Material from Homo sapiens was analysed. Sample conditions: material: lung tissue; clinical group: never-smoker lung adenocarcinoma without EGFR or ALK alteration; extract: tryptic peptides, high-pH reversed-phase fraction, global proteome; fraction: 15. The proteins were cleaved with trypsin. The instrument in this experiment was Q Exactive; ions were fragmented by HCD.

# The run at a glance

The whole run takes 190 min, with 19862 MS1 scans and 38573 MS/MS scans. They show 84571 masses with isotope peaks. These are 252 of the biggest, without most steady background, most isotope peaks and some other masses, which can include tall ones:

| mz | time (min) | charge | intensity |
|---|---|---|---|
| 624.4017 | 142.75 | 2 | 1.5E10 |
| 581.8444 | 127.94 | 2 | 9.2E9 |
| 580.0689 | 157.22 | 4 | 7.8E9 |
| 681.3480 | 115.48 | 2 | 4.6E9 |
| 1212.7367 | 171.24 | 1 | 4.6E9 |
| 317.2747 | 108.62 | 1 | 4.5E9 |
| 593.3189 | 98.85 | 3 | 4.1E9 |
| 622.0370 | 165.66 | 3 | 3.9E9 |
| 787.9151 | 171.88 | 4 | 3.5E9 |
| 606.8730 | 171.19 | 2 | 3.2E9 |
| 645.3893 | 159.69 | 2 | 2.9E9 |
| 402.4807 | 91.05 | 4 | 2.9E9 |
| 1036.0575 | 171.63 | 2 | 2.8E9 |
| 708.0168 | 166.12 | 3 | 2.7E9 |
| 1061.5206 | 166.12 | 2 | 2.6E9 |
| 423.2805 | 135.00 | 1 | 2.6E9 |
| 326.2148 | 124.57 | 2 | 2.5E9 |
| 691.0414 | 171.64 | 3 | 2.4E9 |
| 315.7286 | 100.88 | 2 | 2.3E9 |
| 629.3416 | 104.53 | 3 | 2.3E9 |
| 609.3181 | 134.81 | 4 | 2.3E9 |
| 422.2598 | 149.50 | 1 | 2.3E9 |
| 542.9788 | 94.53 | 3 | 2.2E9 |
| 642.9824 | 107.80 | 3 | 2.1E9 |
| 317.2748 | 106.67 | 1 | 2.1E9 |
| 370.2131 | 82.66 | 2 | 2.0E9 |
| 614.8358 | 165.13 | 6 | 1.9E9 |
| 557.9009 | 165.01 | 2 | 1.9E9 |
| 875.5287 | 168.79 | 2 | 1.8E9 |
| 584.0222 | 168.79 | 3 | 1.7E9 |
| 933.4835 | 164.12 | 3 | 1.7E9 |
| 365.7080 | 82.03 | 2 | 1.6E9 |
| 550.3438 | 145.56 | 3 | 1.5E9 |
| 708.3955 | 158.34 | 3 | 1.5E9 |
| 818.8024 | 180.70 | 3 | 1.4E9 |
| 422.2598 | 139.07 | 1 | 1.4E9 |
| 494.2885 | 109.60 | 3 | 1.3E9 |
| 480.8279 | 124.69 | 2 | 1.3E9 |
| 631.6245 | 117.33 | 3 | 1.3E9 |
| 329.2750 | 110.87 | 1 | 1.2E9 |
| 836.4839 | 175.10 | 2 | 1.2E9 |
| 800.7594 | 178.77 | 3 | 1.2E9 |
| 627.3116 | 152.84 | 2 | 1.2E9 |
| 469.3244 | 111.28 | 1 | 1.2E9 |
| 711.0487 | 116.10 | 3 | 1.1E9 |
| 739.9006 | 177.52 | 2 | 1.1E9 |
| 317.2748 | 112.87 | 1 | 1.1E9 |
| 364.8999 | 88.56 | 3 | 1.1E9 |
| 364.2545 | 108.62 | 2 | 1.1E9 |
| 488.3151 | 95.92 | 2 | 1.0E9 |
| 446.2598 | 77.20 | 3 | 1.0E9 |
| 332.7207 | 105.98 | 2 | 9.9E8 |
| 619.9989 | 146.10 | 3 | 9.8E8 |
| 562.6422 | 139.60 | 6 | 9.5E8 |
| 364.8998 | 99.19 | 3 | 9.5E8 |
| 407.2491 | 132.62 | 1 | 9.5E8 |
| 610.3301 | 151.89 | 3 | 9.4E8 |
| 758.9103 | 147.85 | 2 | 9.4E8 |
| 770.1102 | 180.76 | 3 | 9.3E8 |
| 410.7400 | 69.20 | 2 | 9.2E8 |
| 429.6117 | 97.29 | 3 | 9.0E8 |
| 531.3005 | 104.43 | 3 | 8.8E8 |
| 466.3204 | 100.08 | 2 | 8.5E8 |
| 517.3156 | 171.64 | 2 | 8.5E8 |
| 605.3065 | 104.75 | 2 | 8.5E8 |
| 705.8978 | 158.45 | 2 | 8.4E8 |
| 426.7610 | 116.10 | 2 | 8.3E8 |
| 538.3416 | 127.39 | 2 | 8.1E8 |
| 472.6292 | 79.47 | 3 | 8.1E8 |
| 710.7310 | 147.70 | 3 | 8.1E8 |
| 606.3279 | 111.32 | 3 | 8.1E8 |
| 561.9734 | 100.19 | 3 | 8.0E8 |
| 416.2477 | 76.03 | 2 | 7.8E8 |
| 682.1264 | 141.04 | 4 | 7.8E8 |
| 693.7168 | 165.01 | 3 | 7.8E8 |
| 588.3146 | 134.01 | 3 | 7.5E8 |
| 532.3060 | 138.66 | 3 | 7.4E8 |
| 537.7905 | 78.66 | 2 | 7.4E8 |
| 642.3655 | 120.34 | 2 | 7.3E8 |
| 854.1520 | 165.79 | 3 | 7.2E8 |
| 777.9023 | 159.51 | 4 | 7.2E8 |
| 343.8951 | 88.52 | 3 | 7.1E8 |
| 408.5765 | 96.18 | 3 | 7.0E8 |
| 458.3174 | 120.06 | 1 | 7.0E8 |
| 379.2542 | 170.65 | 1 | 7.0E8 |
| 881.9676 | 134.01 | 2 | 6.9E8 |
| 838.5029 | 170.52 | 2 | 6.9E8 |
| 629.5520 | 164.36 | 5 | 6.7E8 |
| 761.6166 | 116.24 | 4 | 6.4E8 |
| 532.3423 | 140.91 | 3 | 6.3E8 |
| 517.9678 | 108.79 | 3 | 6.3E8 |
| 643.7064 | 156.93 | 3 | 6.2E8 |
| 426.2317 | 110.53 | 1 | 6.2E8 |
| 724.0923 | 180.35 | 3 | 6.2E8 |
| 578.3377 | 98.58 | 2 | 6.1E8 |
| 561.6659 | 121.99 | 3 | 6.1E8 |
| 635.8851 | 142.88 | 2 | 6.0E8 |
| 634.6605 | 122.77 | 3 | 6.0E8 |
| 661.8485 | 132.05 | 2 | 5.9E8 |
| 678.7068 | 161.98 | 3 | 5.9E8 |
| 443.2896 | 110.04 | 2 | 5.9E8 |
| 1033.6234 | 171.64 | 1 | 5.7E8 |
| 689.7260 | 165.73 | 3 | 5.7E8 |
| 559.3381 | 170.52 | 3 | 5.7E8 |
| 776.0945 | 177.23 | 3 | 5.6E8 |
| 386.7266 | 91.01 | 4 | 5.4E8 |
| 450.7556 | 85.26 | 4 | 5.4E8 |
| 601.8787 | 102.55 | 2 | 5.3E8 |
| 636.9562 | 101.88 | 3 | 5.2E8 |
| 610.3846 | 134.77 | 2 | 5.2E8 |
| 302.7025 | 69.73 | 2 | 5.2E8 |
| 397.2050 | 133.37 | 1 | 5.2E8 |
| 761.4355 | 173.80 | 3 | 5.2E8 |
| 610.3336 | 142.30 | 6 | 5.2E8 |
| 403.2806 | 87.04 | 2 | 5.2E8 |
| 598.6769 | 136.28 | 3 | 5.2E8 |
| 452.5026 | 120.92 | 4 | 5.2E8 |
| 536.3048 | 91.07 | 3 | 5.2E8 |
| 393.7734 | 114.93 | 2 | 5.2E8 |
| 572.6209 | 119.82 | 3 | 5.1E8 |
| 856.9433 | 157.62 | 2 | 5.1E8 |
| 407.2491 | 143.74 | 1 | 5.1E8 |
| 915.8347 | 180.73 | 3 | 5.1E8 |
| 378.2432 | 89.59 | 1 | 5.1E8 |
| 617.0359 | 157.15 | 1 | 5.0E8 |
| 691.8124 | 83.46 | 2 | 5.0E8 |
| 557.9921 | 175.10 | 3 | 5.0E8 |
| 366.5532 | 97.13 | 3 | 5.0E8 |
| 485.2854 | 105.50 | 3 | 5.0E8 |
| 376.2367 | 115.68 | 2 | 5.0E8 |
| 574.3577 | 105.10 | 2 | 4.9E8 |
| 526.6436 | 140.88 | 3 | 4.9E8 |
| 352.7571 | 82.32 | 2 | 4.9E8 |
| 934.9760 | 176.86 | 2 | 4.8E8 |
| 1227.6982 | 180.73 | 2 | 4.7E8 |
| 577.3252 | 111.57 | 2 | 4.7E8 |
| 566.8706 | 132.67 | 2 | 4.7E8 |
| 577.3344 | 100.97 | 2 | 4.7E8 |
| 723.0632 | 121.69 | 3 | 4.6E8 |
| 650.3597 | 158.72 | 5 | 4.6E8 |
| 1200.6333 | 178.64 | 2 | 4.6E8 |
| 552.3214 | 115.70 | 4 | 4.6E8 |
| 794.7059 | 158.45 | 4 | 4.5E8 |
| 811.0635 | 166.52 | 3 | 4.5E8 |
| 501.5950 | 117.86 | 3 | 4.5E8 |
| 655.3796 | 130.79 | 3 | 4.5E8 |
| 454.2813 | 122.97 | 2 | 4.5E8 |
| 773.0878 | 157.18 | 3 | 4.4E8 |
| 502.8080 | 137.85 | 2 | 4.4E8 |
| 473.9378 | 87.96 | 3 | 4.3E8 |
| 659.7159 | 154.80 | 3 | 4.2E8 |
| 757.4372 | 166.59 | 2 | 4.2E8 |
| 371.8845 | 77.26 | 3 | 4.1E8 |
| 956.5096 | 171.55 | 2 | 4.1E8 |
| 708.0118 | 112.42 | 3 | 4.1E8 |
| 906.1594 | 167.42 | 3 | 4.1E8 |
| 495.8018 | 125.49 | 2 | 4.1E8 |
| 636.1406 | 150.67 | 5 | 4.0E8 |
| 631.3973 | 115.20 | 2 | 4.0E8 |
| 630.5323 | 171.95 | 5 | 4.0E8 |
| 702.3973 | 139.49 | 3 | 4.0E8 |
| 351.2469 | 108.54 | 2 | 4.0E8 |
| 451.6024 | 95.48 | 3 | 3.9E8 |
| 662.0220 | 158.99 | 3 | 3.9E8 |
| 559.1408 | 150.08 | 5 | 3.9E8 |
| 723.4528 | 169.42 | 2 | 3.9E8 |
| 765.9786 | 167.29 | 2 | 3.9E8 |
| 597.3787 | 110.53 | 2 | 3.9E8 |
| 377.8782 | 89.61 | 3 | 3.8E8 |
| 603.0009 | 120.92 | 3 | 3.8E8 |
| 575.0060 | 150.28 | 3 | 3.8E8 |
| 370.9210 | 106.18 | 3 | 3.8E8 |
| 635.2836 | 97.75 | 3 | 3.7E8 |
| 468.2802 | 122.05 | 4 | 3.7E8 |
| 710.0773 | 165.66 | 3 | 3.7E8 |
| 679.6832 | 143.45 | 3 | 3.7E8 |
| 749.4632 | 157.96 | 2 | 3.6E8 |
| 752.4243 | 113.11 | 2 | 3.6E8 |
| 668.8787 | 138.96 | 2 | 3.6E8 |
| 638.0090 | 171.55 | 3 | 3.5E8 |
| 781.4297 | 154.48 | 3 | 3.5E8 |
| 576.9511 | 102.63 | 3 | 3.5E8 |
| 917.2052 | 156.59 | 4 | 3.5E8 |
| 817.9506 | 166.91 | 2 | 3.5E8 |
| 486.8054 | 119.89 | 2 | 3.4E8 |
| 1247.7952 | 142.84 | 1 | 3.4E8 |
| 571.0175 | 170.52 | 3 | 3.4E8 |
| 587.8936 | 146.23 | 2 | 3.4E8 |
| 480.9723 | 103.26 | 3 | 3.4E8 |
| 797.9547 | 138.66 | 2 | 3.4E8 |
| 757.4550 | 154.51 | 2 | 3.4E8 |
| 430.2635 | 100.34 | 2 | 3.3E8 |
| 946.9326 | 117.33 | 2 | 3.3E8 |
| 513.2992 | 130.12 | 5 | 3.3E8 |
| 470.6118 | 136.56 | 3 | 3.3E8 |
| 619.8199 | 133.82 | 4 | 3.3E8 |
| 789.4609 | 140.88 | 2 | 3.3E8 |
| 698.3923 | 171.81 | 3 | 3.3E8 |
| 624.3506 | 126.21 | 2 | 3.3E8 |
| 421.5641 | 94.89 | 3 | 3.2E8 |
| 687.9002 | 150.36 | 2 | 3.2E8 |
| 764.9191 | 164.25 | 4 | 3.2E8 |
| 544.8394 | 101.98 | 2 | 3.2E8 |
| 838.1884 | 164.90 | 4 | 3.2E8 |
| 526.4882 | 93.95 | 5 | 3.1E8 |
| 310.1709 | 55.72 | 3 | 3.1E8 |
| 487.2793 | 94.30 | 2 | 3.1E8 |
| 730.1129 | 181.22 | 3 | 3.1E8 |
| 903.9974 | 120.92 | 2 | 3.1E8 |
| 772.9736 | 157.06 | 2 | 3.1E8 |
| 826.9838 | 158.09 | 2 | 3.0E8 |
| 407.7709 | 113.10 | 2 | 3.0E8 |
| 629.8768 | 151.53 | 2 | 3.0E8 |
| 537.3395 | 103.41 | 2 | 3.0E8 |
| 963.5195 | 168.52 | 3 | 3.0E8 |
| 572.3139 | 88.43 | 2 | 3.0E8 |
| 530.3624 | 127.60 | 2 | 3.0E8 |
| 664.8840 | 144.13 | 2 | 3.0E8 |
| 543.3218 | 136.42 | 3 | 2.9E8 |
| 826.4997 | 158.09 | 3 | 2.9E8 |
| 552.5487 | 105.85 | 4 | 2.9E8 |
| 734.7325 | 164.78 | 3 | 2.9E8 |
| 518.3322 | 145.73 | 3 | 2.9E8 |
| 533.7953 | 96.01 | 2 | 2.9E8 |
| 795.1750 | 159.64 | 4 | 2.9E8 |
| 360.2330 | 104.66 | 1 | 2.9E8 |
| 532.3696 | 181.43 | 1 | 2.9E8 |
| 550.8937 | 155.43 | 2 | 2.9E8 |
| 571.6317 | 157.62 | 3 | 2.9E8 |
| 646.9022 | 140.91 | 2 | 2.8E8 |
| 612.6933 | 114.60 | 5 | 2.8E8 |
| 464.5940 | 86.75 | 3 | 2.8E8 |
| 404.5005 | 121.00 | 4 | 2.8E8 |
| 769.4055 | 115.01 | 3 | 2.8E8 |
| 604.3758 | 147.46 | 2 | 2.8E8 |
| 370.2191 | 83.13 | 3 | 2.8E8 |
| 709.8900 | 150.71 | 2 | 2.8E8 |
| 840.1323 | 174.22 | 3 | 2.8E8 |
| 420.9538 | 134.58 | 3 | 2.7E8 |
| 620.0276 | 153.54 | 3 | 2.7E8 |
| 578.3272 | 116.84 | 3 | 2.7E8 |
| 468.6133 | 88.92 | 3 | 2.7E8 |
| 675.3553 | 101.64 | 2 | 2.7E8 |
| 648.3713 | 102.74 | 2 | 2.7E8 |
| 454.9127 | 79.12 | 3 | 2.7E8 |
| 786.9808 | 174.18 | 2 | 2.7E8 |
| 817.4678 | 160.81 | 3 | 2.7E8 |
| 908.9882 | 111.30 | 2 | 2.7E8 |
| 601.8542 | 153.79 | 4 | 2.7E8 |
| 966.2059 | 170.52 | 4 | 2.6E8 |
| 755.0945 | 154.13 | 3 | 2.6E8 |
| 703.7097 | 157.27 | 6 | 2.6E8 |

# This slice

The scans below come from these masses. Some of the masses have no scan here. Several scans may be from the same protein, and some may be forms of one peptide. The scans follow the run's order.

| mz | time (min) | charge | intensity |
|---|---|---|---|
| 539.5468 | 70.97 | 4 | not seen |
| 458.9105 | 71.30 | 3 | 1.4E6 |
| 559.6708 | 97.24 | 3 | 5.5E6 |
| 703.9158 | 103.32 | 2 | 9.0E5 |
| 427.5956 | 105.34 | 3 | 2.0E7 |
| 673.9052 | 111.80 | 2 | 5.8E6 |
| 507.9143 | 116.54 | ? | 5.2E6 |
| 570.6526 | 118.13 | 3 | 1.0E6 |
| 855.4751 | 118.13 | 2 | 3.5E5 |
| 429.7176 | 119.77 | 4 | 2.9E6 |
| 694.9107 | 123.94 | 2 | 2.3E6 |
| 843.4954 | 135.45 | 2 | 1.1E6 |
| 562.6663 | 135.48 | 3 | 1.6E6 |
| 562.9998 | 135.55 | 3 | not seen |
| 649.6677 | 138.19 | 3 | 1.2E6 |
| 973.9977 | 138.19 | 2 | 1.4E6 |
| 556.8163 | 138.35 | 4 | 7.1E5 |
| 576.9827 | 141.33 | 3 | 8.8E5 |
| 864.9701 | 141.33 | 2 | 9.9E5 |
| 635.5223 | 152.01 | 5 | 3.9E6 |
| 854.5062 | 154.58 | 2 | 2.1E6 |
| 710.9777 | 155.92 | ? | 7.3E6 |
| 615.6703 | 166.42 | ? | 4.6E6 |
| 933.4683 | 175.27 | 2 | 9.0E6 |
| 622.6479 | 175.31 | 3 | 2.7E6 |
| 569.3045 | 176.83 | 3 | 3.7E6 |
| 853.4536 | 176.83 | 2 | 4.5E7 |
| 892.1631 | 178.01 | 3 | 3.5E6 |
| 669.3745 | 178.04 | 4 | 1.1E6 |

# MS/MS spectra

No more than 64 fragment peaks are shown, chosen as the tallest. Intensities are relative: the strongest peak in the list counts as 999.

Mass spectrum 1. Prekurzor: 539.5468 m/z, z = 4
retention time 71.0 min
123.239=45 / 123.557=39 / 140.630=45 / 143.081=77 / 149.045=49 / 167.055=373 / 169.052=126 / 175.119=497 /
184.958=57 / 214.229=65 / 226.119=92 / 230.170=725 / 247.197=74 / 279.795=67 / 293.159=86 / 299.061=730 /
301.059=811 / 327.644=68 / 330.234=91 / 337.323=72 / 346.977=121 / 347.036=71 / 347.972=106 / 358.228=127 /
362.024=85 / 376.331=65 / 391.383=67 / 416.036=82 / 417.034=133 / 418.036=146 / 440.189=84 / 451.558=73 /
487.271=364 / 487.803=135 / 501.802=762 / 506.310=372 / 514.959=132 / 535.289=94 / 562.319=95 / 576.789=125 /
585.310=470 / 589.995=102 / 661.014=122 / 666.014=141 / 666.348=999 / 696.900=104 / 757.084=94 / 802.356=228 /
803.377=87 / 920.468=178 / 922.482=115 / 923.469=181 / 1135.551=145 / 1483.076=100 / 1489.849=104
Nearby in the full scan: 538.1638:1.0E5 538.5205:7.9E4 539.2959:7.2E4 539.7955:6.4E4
Candidate sequences: {"(+229.16)-QEASK(+229.16)PPRGC(+57.02)PQANR at M+1": "90%"}
Protein: Mitotic interactor and substrate of PLK1 (MISP, Q8IVT2)
Peak labels:
b5²⁺ 501.80
tag ion 230.17
y1 175.12
y5 585.31
b2 487.27
y7 802.36
y10-NH3 1135.55
b1 358.23
y10²⁺ 576.79
b9-NH3²⁺ 696.90
a1 330.23
y5²⁺ 293.16

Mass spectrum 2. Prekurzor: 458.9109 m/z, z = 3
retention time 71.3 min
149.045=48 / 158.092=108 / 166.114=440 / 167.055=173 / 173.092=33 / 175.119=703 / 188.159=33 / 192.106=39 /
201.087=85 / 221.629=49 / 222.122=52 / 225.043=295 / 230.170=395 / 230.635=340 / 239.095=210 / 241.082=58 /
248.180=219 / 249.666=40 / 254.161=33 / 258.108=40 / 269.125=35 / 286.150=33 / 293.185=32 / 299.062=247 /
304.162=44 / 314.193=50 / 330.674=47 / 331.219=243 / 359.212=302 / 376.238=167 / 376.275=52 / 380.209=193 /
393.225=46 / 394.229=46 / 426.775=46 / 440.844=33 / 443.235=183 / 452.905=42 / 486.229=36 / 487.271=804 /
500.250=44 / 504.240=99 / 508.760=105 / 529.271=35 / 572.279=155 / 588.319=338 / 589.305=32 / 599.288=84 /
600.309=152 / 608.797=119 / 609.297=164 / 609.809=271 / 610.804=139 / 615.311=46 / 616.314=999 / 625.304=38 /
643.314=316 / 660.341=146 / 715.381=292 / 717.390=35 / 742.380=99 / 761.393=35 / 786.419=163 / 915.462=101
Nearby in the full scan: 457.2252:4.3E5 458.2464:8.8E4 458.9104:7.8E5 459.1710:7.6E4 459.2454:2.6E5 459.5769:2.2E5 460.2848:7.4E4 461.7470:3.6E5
Candidate sequences: {"(+229.16)-EQEVAEERR": "99%"}
Protein: Mitotic interactor and substrate of PLK1 (MISP, Q8IVT2)
Peak labels:
b3 616.31
b2 487.27
y1 175.12
y2²⁺ 166.11
tag ion 230.17
y3²⁺ 230.64
a3 588.32
y5-NH3 643.31
b1 359.21
b4 715.38
y2 331.22
y6²⁺ 380.21
y3-NH3 443.24
b5 786.42
y4-NH3 572.28
y5 660.34
y1-NH3 158.09
y8²⁺ 508.76
b6 915.46
y6-NH3 742.38
internal AE 201.09
b3-NH3 599.29
y3-NH3²⁺ 222.12
y2-NH3 314.19
y3-H2O²⁺ 221.63
y5²⁺ 330.67
y8-NH3²⁺ 500.25
precursor-H2O³⁺ 452.91
internal QE 258.11
internal AEER 486.23
y4-H2O²⁺ 286.15
internal AE-CO 173.09
y4 589.31

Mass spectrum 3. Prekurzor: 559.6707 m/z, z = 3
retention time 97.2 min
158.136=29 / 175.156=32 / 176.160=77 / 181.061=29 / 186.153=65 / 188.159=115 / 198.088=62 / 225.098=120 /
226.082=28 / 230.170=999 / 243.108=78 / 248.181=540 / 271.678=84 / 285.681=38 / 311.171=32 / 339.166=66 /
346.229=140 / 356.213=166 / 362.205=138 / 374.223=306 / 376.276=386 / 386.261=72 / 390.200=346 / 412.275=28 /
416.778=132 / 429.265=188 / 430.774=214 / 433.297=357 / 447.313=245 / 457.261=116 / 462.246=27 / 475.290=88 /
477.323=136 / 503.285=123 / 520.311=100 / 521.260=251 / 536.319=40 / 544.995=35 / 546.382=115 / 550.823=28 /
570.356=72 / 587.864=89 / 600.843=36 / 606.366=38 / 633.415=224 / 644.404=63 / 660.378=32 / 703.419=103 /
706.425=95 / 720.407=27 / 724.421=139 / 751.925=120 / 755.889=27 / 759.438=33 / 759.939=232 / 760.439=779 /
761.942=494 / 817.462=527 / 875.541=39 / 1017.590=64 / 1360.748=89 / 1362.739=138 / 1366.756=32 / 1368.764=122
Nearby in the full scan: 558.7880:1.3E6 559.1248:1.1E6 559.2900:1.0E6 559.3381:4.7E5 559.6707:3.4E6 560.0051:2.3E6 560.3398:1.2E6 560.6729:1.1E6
Candidate sequences: {"(+229.16)-C(+57.02)IK(+229.16)PNETK(+229.16)": "99%"}
Protein: Unconventional myosin-Ie (MYO1E, Q12965) (or a close relative)
Peak labels:
tag ion 230.17
y5 817.46
y1 376.28
b1 390.20
b3²⁺ 430.77
a1 362.21
y2 477.32
b2 503.29
y6²⁺ 587.86
a2 475.29
y7²⁺ 644.40
b5²⁺ 536.32
y3 606.37
b6²⁺ 600.84
y4 720.41

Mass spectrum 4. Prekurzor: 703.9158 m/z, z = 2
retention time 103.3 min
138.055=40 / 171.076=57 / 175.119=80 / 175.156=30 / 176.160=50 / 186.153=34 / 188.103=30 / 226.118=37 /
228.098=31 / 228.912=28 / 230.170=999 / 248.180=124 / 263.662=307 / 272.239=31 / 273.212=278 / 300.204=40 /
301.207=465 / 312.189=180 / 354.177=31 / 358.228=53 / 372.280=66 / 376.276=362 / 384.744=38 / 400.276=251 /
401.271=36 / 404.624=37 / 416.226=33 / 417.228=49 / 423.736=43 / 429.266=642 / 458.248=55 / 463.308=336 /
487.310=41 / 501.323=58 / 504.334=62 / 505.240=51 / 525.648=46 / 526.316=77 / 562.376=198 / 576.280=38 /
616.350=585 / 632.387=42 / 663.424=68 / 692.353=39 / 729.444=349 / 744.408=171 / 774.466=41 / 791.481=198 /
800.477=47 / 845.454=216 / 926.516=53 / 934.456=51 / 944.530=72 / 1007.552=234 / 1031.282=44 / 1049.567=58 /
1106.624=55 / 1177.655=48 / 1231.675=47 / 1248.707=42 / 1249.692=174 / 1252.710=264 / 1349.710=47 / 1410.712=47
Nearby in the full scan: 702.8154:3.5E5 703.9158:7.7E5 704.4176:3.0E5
Candidate sequences: {"(+229.16)-AVTDQTVSK(+229.16)": "99%"}
Protein: Coilin (COIL, P38432)
Peak labels:
tag ion 230.17
b4 616.35
b1 301.21
y1 376.28
y2 463.31
a1 273.21
b2 400.28
y7 1007.55
b6 845.45
y5 791.48
y3 562.38
b5 744.41
b7 944.53
y4 663.42
a2 372.28
b3 501.32
y8 1106.62
b7-H2O 926.52

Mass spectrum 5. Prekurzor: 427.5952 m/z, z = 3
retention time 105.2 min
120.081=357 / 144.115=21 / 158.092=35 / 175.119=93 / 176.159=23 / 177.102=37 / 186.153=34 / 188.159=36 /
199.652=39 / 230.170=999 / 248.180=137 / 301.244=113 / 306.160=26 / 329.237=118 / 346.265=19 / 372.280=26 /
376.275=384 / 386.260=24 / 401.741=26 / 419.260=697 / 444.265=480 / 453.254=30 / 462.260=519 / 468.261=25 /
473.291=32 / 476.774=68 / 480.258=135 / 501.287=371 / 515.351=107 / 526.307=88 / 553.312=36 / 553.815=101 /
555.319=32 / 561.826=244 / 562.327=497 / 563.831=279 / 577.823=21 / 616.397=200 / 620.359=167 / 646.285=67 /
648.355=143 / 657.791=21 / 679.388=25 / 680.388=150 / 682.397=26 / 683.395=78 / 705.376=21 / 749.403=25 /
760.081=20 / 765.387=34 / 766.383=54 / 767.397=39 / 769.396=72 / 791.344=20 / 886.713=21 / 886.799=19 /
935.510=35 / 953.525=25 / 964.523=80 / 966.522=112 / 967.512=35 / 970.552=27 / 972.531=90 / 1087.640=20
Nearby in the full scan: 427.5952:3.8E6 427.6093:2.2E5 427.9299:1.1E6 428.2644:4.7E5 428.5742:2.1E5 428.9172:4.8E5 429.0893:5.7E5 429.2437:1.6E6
Candidate sequences: {"(+229.16)-VDGFTRK(+229.16)": "99%"}
Protein: Serine/threonine-protein phosphatase 2A 56 kDa regulatory subunit alpha isoform (PPP2R5A, Q15172)
Peak labels:
tag ion 230.17
y5²⁺ 419.26
b2 444.27
y1 376.28
b3 501.29
imm(F) 120.08
y3-NH3 616.40
a4 620.36
b4 648.36
b1 329.24
a1 301.24
y2-NH3 515.35
y6²⁺ 476.77
y6-NH3 935.51
a3 473.29
b6²⁺ 453.25
y6-NH3²⁺ 468.26
b5 749.40

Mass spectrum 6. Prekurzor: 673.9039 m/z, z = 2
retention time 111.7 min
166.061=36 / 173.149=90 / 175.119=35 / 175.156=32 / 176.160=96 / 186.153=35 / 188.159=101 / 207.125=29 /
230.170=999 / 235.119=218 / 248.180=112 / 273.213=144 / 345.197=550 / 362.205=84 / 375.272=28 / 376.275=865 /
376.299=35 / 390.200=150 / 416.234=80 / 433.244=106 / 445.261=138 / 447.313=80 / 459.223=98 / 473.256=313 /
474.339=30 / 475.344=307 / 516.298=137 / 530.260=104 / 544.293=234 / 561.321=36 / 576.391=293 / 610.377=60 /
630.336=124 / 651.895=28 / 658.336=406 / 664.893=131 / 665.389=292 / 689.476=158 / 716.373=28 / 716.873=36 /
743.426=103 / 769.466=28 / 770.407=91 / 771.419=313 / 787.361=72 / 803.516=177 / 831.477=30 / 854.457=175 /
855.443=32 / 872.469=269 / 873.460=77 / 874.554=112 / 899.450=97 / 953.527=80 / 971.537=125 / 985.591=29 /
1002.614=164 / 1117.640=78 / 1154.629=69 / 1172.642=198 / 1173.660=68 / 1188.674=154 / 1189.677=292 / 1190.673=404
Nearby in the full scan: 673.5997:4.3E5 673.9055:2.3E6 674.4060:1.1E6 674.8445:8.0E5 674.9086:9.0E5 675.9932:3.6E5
Candidate sequences: {"(+229.16)-DQANLTVK(+229.16)": "99%"}
Protein: Galectin-1 (LGALS1, P09382)
Peak labels:
tag ion 230.17
y1 376.28
b1 345.20
b4 658.34
b2 473.26
b5 771.42
y2 475.34
y3 576.39
precursor-NH3²⁺ 665.39
b6 872.47
b3 544.29
y5 803.52
b6-H2O 854.46
y7 1002.61
y4 689.48
a2 445.26
a3 516.30
b7 971.54
y6 874.55
a5 743.43
b7-H2O 953.53
b6-NH3 855.44
y7-NH3 985.59

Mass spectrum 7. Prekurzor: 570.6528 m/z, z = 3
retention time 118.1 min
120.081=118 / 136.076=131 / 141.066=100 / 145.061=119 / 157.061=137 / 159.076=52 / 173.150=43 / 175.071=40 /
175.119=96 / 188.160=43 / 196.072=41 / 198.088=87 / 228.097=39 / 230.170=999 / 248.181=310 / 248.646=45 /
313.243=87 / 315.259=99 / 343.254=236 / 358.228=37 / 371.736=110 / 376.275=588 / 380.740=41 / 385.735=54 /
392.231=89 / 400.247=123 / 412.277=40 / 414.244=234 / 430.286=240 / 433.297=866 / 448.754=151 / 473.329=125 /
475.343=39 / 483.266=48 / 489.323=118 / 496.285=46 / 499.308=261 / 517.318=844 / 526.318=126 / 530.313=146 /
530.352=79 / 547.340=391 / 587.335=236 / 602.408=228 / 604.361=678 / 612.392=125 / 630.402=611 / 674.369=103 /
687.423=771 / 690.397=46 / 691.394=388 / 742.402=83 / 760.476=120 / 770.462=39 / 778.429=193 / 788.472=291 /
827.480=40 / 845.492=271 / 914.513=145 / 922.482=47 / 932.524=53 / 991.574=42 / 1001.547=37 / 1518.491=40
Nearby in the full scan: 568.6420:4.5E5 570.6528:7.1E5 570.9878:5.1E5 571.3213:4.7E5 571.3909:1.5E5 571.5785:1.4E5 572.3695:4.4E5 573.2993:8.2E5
Candidate sequences: {"(+229.16)-LSSLGTGSSSGNGK(+229.16)": "99%"}
Protein: E2F-associated phosphoprotein (EAPP, Q56P03)
Peak labels:
tag ion 230.17
y2 433.30
b3 517.32
b5 687.42
y4 604.36
b4 630.40
y1 376.28
y3 547.34
y5 691.39
b6 788.47
b7 845.49
b3-H2O 499.31
b2 430.29
y4-NH3 587.34
b1 343.25
a4 602.41
y6 778.43
y3-NH3 530.31
b8-H2O 914.51
internal SS-H2O 157.06
b4-H2O 612.39
a6 760.48
internal GS 145.06
a3 489.32
y5-NH3 674.37
internal GT-H2O 141.07
a1 315.26
b8 932.52
internal GT 159.08
y8 922.48
b7-H2O 827.48
internal SS 175.07
b2-H2O 412.28
b6-H2O 770.46
b9-H2O 1001.55

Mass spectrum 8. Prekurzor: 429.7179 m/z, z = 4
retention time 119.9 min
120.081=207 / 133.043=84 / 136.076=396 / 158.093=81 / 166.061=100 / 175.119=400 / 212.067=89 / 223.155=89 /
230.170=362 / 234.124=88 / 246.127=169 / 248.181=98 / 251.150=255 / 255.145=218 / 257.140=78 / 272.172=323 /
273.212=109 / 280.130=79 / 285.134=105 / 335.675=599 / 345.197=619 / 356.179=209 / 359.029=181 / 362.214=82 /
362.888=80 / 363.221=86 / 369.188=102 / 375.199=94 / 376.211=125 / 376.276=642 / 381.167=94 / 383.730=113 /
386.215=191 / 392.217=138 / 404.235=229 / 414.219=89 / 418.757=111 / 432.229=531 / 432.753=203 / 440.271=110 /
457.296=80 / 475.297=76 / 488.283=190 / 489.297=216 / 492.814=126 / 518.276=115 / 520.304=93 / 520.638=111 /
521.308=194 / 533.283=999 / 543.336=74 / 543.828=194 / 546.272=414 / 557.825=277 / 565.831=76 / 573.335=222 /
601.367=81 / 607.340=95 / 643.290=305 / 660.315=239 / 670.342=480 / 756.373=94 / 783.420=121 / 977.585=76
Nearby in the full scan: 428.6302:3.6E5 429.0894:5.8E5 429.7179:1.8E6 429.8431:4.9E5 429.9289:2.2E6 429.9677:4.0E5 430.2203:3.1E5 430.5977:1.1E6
Candidate sequences: {"(+229.16)-DSNNLC(+57.02)LHFNPR": "99%"}
Protein: Galectin-1 (LGALS1, P09382)
Peak labels:
y4 533.28
b1 345.20
y5²⁺ 335.68
b2 432.23
y5 670.34
b3 546.27
y1 175.12
tag ion 230.17
y2 272.17
b4-NH3 643.29
internal LH 251.15
b4 660.32
a2 404.24
y2-NH3 255.15
imm(F) 120.08
y3 386.22
y6²⁺ 392.22
y6 783.42
a3 518.28
internal HF 285.13
y3-NH3 369.19
b5-NH3 756.37
b2-H2O 414.22
internal LH-CO 223.16
imm(C(cam)) 133.04
y1-NH3 158.09
internal HF-CO 257.14

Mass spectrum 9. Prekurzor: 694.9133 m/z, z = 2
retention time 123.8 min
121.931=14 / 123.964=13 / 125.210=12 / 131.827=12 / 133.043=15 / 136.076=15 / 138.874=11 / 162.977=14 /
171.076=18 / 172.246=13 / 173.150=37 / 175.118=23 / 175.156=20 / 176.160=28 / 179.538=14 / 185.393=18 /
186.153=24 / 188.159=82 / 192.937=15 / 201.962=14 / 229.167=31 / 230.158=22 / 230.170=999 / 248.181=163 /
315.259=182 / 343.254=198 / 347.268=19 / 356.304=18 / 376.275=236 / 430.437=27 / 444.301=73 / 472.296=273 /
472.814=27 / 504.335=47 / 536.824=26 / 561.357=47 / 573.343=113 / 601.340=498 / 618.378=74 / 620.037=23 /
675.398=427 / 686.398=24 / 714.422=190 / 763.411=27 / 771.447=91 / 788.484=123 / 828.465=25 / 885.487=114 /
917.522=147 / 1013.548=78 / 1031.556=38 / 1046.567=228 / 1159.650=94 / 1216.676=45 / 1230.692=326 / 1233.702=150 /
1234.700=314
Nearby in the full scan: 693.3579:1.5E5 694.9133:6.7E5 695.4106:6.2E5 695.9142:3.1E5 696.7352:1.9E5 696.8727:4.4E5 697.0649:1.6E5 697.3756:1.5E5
Candidate sequences: {"(+229.16)-IEEQRQK(+229.16)": "35%", "(+229.16)-LEEQRQK(+229.16)": "10%"}
Protein: Kinesin-like protein KIF16B (KIF16B, Q96L93) (or a close relative), if the peptide is right
Peak labels under the best match:
tag ion 230.17
b3 601.34
b2 472.30
y1 376.28
y6 1046.57
b1 343.25
a1 315.26
y5 917.52
y4 788.48
b5 885.49
a3 573.34
b6 1013.55
a2 444.30
y2 504.34
precursor-NH3²⁺ 686.40

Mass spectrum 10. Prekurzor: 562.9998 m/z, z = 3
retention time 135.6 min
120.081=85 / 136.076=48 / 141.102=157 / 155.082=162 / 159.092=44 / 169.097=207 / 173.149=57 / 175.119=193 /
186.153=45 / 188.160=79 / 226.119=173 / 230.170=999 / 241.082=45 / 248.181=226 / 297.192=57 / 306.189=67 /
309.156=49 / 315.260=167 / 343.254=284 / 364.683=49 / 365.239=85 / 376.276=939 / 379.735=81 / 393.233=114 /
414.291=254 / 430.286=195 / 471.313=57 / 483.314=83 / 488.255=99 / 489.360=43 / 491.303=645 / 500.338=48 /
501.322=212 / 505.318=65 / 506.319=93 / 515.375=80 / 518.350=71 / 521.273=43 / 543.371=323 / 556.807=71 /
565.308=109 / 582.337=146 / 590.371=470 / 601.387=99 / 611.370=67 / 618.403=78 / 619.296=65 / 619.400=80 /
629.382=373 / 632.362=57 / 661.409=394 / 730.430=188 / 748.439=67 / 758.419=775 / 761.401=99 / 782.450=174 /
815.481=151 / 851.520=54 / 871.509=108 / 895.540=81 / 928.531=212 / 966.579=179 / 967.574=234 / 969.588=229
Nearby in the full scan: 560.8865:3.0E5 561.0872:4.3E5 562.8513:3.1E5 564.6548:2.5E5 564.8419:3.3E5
Candidate sequences: {"(+229.16)-IASQELGPAVDK(+229.16) at M+1": "99%"}
Protein: Protein bicaudal D homolog 2 (BICD2, Q8TD16)
Peak labels:
tag ion 230.17
y1 376.28
b5 758.42
y2 491.30
y3 590.37
y4 661.41
b4 629.38
b1 343.25
b2 414.29
b3 501.32
b7 928.53
internal PA 169.10
a5 730.43
internal GPA 226.12
a1 315.26
internal GP 155.08
internal PA-CO 141.10
y6 815.48
b6 871.51
a4 601.39
b3-H2O 483.31
y5²⁺ 379.74
b4-H2O 611.37

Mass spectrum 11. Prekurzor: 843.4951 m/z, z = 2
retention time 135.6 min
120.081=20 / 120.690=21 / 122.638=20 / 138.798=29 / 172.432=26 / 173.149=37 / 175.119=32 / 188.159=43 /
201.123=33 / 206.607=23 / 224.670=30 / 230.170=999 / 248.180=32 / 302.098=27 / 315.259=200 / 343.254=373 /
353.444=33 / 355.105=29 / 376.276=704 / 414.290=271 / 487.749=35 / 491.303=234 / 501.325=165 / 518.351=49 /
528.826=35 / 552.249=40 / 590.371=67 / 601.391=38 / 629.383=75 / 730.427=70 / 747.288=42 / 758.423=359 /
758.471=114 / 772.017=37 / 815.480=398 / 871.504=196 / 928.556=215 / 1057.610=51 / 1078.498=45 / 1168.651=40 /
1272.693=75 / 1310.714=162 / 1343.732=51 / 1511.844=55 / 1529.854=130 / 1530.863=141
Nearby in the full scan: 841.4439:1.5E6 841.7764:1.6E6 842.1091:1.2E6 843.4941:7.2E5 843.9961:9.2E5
Candidate sequences: {"(+229.16)-IASQELGPAVDK(+229.16)": "99%"}
Protein: Protein bicaudal D homolog 2 (BICD2, Q8TD16)
Peak labels:
tag ion 230.17
y1 376.28
y6 815.48
b1 343.25
b5 758.42
b2 414.29
y2 491.30
y7 928.56
a1 315.26
b6 871.50
b3 501.33
b11 1310.71
y10 1272.69
b4 629.38
a5 730.43
y3 590.37
y11 1343.73
y8 1057.61
y9-NH3 1168.65
a4 601.39

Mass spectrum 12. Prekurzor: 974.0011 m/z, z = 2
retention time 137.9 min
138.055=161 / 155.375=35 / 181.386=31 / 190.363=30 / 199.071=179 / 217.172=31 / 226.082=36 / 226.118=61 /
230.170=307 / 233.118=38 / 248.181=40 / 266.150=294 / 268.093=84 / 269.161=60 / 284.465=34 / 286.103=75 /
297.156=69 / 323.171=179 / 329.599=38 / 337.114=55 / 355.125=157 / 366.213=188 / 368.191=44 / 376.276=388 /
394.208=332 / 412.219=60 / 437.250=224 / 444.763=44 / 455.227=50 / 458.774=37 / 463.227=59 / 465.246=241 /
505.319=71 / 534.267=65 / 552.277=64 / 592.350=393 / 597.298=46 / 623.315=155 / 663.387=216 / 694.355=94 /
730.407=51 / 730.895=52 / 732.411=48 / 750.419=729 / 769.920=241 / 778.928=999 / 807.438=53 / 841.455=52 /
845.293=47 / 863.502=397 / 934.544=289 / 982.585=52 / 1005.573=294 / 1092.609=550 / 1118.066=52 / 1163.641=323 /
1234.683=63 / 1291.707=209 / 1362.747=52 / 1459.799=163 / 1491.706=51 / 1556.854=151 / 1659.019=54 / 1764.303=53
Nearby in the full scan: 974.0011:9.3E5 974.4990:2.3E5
Candidate sequences: {"(+42.01)-SSSSPPAGAASAAISASEK(+229.16)": "99%"}
Protein: Serine/threonine-protein phosphatase 2A 56 kDa regulatory subunit alpha isoform (PPP2R5A, Q15172)
Peak labels:
y15²⁺ 778.93
y5 750.42
y9 1092.61
y6 863.50
y3 592.35
y1 376.28
internal PPAGA 394.21
y10 1163.64
tag ion 230.17
internal PPA 266.15
y8 1005.57
y7 934.54
internal PPAGAA 465.25
y15-H2O²⁺ 769.92
y4 663.39
y12 1291.71
b2-H2O 199.07
internal PPAG 323.17
y14 1459.80
y15 1556.85
b3-H2O 286.10
y2 505.32
internal PAGA 297.16
y11 1234.68
internal PAG 226.12
y13 1362.75
y14²⁺ 730.41
internal PAGAAS 455.23
y5-H2O 732.41
internal PAGAA 368.19

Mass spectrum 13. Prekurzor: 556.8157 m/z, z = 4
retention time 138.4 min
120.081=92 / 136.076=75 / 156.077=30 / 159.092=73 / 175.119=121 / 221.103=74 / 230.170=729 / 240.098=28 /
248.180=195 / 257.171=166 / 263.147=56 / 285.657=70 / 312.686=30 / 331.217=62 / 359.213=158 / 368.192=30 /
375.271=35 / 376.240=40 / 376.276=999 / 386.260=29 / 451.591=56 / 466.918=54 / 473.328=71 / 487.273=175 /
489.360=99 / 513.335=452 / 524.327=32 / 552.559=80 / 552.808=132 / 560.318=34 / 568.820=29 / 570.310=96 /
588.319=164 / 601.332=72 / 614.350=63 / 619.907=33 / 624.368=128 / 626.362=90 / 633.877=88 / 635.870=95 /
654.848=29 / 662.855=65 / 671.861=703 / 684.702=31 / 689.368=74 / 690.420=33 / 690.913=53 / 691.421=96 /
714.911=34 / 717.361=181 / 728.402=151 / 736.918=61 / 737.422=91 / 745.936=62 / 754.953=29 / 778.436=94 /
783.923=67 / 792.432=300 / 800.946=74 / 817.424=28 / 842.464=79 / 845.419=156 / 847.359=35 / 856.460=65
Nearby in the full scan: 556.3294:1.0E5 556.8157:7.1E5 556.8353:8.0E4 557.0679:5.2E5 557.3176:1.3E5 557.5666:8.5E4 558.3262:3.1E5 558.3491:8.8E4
Candidate sequences: {"(+229.16)-EQTEQILRDIQQHK(+229.16)": "99%"}
Protein: Trifunctional purine biosynthetic protein adenosine-3 (GART, P22102)
Peak labels:
y1 376.28
tag ion 230.17
b9²⁺ 671.86
y2 513.34
b11²⁺ 792.43
b4 717.36
b2 487.27
y2²⁺ 257.17
b3 588.32
b1 359.21
b5 845.42
b10²⁺ 728.40
precursor-NH3⁴⁺ iso1 552.81
y3-NH3 624.37
b3-H2O 570.31
y8²⁺ 633.88
precursor-NH3⁴⁺ 552.56
a4 689.37
b11-NH3²⁺ 783.92
b12²⁺ 856.46
b9-H2O²⁺ 662.86
b8²⁺ 614.35
y10-NH3²⁺ 745.94
a1 331.22
a3 560.32
y9²⁺ 690.42
y3-NH3²⁺ 312.69
y7-NH3²⁺ 568.82
a5 817.42

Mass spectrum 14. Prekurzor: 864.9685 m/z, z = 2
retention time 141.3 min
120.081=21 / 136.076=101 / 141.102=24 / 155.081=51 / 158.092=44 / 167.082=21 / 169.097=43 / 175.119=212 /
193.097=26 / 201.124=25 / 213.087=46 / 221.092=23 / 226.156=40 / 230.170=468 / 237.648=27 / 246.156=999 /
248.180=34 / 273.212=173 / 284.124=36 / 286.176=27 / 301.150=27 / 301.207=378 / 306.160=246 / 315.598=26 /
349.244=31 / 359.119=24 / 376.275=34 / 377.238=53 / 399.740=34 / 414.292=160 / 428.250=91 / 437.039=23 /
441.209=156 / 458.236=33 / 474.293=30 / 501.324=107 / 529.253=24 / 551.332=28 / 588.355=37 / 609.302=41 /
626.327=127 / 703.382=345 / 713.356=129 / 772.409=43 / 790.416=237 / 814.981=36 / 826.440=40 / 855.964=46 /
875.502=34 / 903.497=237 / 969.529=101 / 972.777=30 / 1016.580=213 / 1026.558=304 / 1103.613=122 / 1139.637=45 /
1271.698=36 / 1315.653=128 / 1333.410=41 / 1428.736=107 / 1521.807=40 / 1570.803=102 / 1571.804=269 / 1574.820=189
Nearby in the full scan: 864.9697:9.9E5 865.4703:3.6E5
Candidate sequences: {"(+229.16)-ALSSDSILSPAPDAR": "99%"}
Protein: Mitotic interactor and substrate of PLK1 (MISP, Q8IVT2)
Peak labels:
y2 246.16
tag ion 230.17
b1 301.21
b5 703.38
y10 1026.56
b6 790.42
b7 903.50
b8 1016.58
y1 175.12
a1 273.21
b2 414.29
y4-NH3 441.21
y7 713.36
y13 1315.65
y6 626.33
b9 1103.61
y14 1428.74
b3 501.32
precursor-H2O²⁺ 855.96
internal PD 213.09
y1-NH3 158.09
internal PA 169.10
b6-H2O 772.41
y6-NH3 609.30
y8 826.44
b4 588.36
internal APD 284.12
b11 1271.70
a7 875.50
y4 458.24
internal LS 201.12
internal PA-CO 141.10

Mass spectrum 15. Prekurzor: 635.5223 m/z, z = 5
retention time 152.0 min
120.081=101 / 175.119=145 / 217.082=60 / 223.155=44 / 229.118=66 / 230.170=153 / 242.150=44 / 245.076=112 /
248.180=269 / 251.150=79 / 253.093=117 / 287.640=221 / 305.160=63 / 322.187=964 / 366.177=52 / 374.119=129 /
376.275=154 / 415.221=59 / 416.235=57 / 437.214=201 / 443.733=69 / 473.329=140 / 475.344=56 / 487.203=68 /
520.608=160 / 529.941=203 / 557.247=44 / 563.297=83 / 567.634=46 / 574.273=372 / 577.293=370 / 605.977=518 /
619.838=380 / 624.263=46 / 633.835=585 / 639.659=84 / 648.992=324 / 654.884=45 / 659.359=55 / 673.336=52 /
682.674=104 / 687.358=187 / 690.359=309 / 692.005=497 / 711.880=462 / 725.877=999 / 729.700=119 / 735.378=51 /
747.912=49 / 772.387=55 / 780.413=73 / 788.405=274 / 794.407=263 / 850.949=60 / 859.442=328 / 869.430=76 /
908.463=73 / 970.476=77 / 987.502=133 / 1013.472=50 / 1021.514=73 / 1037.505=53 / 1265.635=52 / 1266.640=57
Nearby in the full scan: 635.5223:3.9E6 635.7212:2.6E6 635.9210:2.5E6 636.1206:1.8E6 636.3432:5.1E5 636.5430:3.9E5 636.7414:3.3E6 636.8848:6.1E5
Candidate sequences: {"(+229.16)-GEAGERGPP(+15.99)GLP(+15.99)AHLDEELQATLHDFR": "70%"}
Protein: Pulmonary surfactant-associated protein A2 (SFTPA2, Q8IWL1), if the peptide is right
Peak labels:
b13²⁺ 725.88
y2 322.19
b11²⁺ 633.84
b16³⁺ 605.98
b18³⁺ 692.01
y4 574.27
b10²⁺ 577.29
y7 859.44
b17³⁺ 648.99
b12²⁺ 690.36
y6 788.41
b14²⁺ 794.41
y4²⁺ 287.64
b14³⁺ 529.94
y3 437.21
y5 687.36
tag ion 230.17
y1 175.12
y8 987.50
internal DEE 374.12
b19³⁺ 729.70
internal HD 253.09
internal DE 245.08
imm(F) 120.08
internal HL 251.15
y8-NH3 970.48
b7-NH3 869.43
b16²⁺ 908.46
b7²⁺ 443.73
internal LDEE 487.20
internal LD 229.12
y2-NH3 305.16
internal DE-CO 217.08
b15²⁺ 850.95
b6²⁺ 415.22
b2 416.24
b20³⁺ 772.39
b18²⁺ 1037.51
internal HLD 366.18
b5 673.34
b15³⁺ 567.63
internal HL-CO 223.16
internal LQ 242.15
y4-NH3 557.25

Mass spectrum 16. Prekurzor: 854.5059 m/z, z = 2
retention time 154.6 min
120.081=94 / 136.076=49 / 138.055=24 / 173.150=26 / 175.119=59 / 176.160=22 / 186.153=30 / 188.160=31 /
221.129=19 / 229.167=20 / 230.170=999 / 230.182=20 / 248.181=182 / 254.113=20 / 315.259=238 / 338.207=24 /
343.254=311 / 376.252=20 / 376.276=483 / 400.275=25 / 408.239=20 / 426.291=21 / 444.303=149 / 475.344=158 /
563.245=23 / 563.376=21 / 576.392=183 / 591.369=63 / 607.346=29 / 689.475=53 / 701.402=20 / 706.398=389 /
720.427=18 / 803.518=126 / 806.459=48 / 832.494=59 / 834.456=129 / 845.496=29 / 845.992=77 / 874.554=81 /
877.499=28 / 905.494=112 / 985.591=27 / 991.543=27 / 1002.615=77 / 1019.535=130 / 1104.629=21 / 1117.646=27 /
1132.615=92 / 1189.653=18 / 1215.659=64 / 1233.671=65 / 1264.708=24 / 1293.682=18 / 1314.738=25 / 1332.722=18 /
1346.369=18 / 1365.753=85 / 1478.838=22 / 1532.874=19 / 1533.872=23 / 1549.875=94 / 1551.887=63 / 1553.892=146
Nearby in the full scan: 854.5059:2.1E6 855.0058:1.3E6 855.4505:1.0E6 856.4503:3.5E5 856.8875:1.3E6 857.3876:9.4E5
Compared with scan 6, this peptide measures about 361.20 Da heavier. Recurring here: scan 6's y1, y2, y3, y4, y5, y6 and y7. Moved by the same mass: scan 6's b1 to 706.40 (b4 here), b2 to 834.46 (b5 here), b3 to 905.49 (b6 here), b4 to 1019.54 (b7 here), b5 to 1132.62 (b8 here).
Candidate sequences: {"(+229.16)-ITFDQANLTVK(+229.16)": "99%"}
Protein: Galectin-1 (LGALS1, P09382)
Peak labels:
tag ion 230.17
y1 376.28
b4 706.40
b1 343.25
a1 315.26
y3 576.39
y2 475.34
b2 444.30
b7 1019.54
b5 834.46
y5 803.52
b6 905.49
imm(F) 120.08
b8 1132.62
y10 1365.75
y6 874.55
precursor-NH3²⁺ 845.99
y7 1002.62
b9 1233.67
b9-H2O 1215.66
b3 591.37
y4 689.48
a5 806.46
precursor-H2O²⁺ 845.50
a6 877.50
y7-NH3 985.59
a7 991.54
y8 1117.65
y9 1264.71
b2-H2O 426.29
a3 563.38
a8 1104.63

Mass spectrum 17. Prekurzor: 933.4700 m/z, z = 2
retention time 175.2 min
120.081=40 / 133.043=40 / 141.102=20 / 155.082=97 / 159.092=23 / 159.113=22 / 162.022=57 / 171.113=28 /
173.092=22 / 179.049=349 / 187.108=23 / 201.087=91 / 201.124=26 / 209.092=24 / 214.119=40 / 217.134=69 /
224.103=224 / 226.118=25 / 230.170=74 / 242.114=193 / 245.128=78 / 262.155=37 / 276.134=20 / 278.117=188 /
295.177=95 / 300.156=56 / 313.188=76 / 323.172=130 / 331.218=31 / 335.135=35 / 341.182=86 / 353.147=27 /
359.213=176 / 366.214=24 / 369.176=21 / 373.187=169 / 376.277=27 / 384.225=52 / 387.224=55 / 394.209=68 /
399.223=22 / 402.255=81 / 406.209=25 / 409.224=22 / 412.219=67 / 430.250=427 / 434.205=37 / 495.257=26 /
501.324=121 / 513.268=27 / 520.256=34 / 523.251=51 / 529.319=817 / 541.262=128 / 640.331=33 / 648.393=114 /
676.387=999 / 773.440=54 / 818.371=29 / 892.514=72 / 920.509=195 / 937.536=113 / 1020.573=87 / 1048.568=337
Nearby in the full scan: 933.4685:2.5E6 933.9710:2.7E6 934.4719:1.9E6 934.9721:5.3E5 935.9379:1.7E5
Candidate sequences: {"(+229.16)-EAVFPFQPGSVAEVC(+57.02)": "99%"}
Protein: Galectin-1 (LGALS1, P09382)
Peak labels:
b4 676.39
b3 529.32
b2 430.25
y1 179.05
b7 1048.57
internal PGS-H2O 224.10
b6 920.51
internal PGS 242.11
y2 278.12
b1 359.21
internal PFQ 373.19
internal PGSVAE 541.26
a3 501.32
a4 648.39
internal PG 155.08
internal AE 201.09
a7 1020.57
internal PGSV 341.18
a2 402.26
internal FP 245.13
tag ion 230.17
a6 892.51
internal FP-CO 217.13
internal PGSVA 412.22
internal VAE 300.16
b5 773.44
imm(C(cam)) 133.04
imm(F) 120.08
internal FPFQ 520.26
a1 331.22
y8 818.37
internal AV 171.11
internal QP 226.12
internal SV 187.11
internal VAEV 399.22
internal SV-CO 159.11
internal AE-CO 173.09
internal FQ 276.13

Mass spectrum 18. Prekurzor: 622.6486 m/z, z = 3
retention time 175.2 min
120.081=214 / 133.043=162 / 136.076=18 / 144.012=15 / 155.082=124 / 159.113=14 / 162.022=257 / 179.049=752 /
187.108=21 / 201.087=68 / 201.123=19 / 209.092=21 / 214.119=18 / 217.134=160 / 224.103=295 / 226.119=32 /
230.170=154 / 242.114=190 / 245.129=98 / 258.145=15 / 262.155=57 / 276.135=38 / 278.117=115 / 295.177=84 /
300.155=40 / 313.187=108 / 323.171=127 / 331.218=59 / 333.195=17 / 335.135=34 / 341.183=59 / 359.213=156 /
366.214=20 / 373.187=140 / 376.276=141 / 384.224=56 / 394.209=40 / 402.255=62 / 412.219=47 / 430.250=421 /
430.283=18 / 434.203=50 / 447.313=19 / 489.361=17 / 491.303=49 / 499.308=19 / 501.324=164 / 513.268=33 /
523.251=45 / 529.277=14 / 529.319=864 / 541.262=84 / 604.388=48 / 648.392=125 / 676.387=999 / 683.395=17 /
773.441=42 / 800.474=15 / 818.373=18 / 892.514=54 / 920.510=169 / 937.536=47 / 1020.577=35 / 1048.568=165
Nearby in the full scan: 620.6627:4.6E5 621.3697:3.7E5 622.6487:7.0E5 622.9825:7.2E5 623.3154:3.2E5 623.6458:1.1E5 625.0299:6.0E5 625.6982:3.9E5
Same neutral mass as scan 17, at another charge and at about the same time. Recurring here: scan 17's b3, b4, b5, b6, b7, y1, y2 and y8.
Candidate sequences: {"(+229.16)-EAVFPFQPGSVAEVC(+57.02)": "99%"}
Protein: Galectin-1 (LGALS1, P09382)
Peak labels:
b4 676.39
b3 529.32
y1 179.05
b2 430.25
internal PGS-H2O 224.10
imm(F) 120.08
internal PGS 242.11
b6 920.51
b7 1048.57
a3 501.32
imm(C(cam)) 133.04
internal FP-CO 217.13
b1 359.21
tag ion 230.17
internal PFQ 373.19
a4 648.39
internal PG 155.08
y2 278.12
internal FP 245.13
internal PGSVAE 541.26
internal AE 201.09
a2 402.26
internal PGSV 341.18
a1 331.22
a6 892.51
internal PGSVA 412.22
b5 773.44
internal VAE 300.16
internal FQ 276.14
a7 1020.58
internal QP 226.12
internal SV 187.11
y8 818.37
internal SVA 258.15
internal SV-CO 159.11

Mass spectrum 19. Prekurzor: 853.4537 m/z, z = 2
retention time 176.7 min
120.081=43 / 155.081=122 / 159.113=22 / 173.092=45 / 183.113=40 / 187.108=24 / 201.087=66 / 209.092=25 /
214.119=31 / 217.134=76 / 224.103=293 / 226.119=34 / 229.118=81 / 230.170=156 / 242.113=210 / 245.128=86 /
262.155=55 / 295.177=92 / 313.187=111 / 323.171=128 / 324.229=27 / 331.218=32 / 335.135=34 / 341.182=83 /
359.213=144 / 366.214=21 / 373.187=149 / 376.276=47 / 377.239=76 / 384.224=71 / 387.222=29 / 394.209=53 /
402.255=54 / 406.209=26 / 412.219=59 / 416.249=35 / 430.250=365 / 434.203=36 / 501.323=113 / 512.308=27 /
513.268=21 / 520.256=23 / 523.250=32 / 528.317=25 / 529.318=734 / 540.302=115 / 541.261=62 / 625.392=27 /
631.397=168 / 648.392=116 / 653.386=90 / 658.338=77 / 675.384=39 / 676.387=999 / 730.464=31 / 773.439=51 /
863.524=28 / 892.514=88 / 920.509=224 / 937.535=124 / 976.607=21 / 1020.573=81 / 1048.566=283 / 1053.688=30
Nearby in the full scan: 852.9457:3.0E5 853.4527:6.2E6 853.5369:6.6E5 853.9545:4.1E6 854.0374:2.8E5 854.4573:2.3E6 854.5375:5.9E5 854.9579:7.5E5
Relative to scan 18, this peptide measures about 160.03 Da lighter. Recurring here: that scan's b1, b2, b3, b4, b5, b6 and b7. Moved by the same mass: scan 18's y8 to 658.34 (y7 here).
Candidate sequences: {"(+229.16)-EAVFPFQPGSVAEV": "99%"}
Protein: Galectin-1 (LGALS1, P09382)
Peak labels:
b4 676.39
b3 529.32
b2 430.25
internal PGS-H2O 224.10
b7 1048.57
b6 920.51
internal PGS 242.11
tag ion 230.17
internal PFQ 373.19
b1 359.21
internal PG 155.08
a4 648.39
a3 501.32
a6 892.51
internal FP 245.13
internal PGSV 341.18
y2-H2O 229.12
a7 1020.57
y7 658.34
internal FP-CO 217.13
internal AE 201.09
internal PGSVAE 541.26
internal PGSVA 412.22
a2 402.26
b5 773.44
internal AE-CO 173.09
imm(F) 120.08
internal QP 226.12
a1 331.22
internal SV 187.11
internal FPFQ 520.26
internal SV-CO 159.11

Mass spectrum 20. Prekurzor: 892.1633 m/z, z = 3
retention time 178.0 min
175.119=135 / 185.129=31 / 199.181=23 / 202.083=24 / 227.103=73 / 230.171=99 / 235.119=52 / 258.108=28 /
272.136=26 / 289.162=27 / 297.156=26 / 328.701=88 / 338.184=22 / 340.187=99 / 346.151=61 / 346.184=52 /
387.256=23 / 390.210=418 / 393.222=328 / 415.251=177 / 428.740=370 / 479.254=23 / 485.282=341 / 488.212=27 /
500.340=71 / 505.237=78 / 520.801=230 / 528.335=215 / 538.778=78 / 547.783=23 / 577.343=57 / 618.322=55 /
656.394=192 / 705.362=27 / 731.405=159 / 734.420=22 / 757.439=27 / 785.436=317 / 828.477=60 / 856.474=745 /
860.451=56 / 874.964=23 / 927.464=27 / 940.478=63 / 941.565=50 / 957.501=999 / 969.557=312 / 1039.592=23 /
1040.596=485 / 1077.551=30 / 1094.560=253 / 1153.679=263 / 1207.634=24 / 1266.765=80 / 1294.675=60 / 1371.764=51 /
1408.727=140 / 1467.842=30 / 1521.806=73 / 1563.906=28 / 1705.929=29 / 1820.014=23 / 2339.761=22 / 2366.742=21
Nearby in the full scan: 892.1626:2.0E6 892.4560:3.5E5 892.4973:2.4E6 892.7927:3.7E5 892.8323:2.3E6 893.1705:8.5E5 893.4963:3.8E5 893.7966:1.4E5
Candidate sequences: {"(+229.16)-GQIQEAIALINSLHPELLDTNR": "99%"}
Protein: Glucose-induced degradation protein 8 homolog (GID8, Q9NWU2)
Peak labels:
y8 957.50
b6 856.47
b8 1040.60
y3 390.21
b5 785.44
b7 969.56
b9 1153.68
y9 1094.56
b3 528.34
b4 656.39
b2 415.25
y6 731.41
y12 1408.73
y1 175.12
tag ion 230.17
internal PEL 340.19
b10 1266.77
y9-H2O²⁺ 538.78
y4 505.24
internal PE 227.10
y13 1521.81
a3 500.34
y8-NH3 940.48
a6 828.48
y11 1294.68
y7 860.45
y5 618.32
internal HP 235.12
a7 941.57
internal AI 185.13
b12 1467.84
y15 1705.93
internal QE 258.11
b13-NH3 1563.91
a5 757.44
y4-NH3 488.21
y2 289.16
y2-NH3 272.14
y10 1207.63
internal NS 202.08
y8²⁺ 479.25
a2 387.26
y9²⁺ 547.78
internal SLH 338.18

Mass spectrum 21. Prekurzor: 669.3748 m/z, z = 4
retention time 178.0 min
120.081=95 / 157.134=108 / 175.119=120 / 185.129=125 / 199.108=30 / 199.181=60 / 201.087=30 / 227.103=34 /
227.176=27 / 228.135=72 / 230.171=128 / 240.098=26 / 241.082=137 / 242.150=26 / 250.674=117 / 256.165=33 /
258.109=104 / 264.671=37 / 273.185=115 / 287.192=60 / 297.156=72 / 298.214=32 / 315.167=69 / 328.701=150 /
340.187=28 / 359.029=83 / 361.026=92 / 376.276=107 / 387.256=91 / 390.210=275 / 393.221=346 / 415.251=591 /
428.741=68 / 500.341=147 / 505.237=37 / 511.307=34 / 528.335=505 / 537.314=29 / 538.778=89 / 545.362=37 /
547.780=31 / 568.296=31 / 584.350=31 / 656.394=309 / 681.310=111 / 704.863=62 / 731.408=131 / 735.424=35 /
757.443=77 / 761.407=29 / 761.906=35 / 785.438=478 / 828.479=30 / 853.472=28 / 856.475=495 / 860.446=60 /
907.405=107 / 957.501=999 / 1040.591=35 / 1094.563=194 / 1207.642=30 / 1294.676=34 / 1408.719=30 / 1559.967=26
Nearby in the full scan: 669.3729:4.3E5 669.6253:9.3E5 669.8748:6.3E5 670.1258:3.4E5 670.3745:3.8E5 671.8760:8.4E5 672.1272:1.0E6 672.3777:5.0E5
The same neutral mass as scan 20, at another charge and at about the same time. Recurring here: that scan's y6, y7, y8, y9, y9²⁺, y10, y11 and y12.
Candidate sequences: {"(+229.16)-GQIQEAIALINSLHPELLDTNR": "99%"}
Protein: Glucose-induced degradation protein 8 homolog (GID8, Q9NWU2)
Peak labels:
y8 957.50
b2 415.25
b3 528.34
b6 856.48
b5 785.44
b4 656.39
y3 390.21
y9 1094.56
a3 500.34
y6 731.41
tag ion 230.17
internal AI 185.13
y1 175.12
internal AI-CO 157.13
internal QE 258.11
a2 387.26
y9-H2O²⁺ 538.78
a5 757.44
internal IN 228.14
internal INS-H2O 297.16
internal INS 315.17
y12²⁺ 704.86
internal LI-CO 199.18
b1 287.19
y7 860.45
y4 505.24
y13²⁺ iso1 761.91
b8 1040.59
internal PE 227.10
y11 1294.68
b3-NH3 511.31
internal AIA 256.17
internal IAL 298.21
y9²⁺ 547.78
internal PELLD 568.30
y12 1408.72
a6 828.48
internal PE-CO 199.11
y10 1207.64
internal EA 201.09
y13²⁺ 761.41
y15²⁺ 853.47
internal PEL 340.19
internal LI 227.18
internal QI 242.15
internal QE-H2O 240.10

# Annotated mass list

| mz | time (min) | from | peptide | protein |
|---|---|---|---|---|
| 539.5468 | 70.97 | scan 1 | (+229.16)-QEASK(+229.16)PPRGC(+57.02)PQANR at M+1 | MISP |
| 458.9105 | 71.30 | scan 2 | (+229.16)-EQEVAEERR | MISP |
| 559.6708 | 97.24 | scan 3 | (+229.16)-C(+57.02)IK(+229.16)PNETK(+229.16) | MYO1E (or a close relative) |
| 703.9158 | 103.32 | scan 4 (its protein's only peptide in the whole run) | (+229.16)-AVTDQTVSK(+229.16) | COIL (rests on one peptide) |
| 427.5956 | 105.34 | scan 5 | (+229.16)-VDGFTRK(+229.16) | PPP2R5A |
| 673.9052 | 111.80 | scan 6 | (+229.16)-DQANLTVK(+229.16) | LGALS1 |
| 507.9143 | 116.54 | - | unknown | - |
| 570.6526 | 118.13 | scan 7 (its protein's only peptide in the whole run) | (+229.16)-LSSLGTGSSSGNGK(+229.16) | EAPP (rests on one peptide) |
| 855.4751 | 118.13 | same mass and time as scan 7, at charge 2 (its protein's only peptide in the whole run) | (+229.16)-LSSLGTGSSSGNGK(+229.16) | EAPP (rests on one peptide) |
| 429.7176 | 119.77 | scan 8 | (+229.16)-DSNNLC(+57.02)LHFNPR | LGALS1 |
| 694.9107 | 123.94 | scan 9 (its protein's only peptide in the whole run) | (+229.16)-IEEQRQK(+229.16) (only a guess) | KIF16B (or a close relative), if the peptide is right (rests on one peptide) |
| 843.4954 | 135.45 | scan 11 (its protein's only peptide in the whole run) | (+229.16)-IASQELGPAVDK(+229.16) | BICD2 (rests on one peptide) |
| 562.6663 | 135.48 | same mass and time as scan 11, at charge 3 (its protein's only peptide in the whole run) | (+229.16)-IASQELGPAVDK(+229.16) | BICD2 (rests on one peptide) |
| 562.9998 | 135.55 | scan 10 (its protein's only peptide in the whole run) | (+229.16)-IASQELGPAVDK(+229.16) at M+1 | BICD2 (rests on one peptide) |
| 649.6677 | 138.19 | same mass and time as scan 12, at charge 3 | (+42.01)-SSSSPPAGAASAAISASEK(+229.16) | PPP2R5A |
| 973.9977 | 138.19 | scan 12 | (+42.01)-SSSSPPAGAASAAISASEK(+229.16) | PPP2R5A |
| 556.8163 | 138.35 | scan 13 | (+229.16)-EQTEQILRDIQQHK(+229.16) | GART |
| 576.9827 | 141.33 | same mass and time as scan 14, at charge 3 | (+229.16)-ALSSDSILSPAPDAR | MISP |
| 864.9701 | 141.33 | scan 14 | (+229.16)-ALSSDSILSPAPDAR | MISP |
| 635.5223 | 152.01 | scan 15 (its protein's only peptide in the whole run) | (+229.16)-GEAGERGPP(+15.99)GLP(+15.99)AHLDEELQATLHDFR (uncertain) | SFTPA2, if the peptide is right (rests on one peptide) |
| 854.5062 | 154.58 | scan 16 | (+229.16)-ITFDQANLTVK(+229.16) | LGALS1 |
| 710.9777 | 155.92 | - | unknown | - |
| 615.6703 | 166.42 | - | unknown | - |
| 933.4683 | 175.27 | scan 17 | (+229.16)-EAVFPFQPGSVAEVC(+57.02) | LGALS1 |
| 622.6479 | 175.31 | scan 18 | (+229.16)-EAVFPFQPGSVAEVC(+57.02) | LGALS1 |
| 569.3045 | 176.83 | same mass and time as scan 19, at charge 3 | (+229.16)-EAVFPFQPGSVAEV | LGALS1 |
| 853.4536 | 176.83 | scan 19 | (+229.16)-EAVFPFQPGSVAEV | LGALS1 |
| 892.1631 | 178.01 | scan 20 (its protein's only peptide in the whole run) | (+229.16)-GQIQEAIALINSLHPELLDTNR | GID8 (rests on one peptide) |
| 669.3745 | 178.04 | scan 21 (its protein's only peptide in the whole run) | (+229.16)-GQIQEAIALINSLHPELLDTNR | GID8 (rests on one peptide) |

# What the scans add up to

- Scans 1, 2 and 14: 3 peptides of Mitotic interactor and substrate of PLK1 (MISP, Q8IVT2). These scans cover residues 392-406, 482-496 and 558-566 of its 679 residues.
- Scans 5 and 12: 2 peptides of Serine/threonine-protein phosphatase 2A 56 kDa regulatory subunit alpha isoform (PPP2R5A, Q15172). These scans cover residues 2-27 of its 486 residues.
- Scans 6, 8, 16, 17, 18 and 19: 5 peptides of Galectin-1 (LGALS1, P09382). These scans cover residues 38-49 and 75-100 of its 135 residues.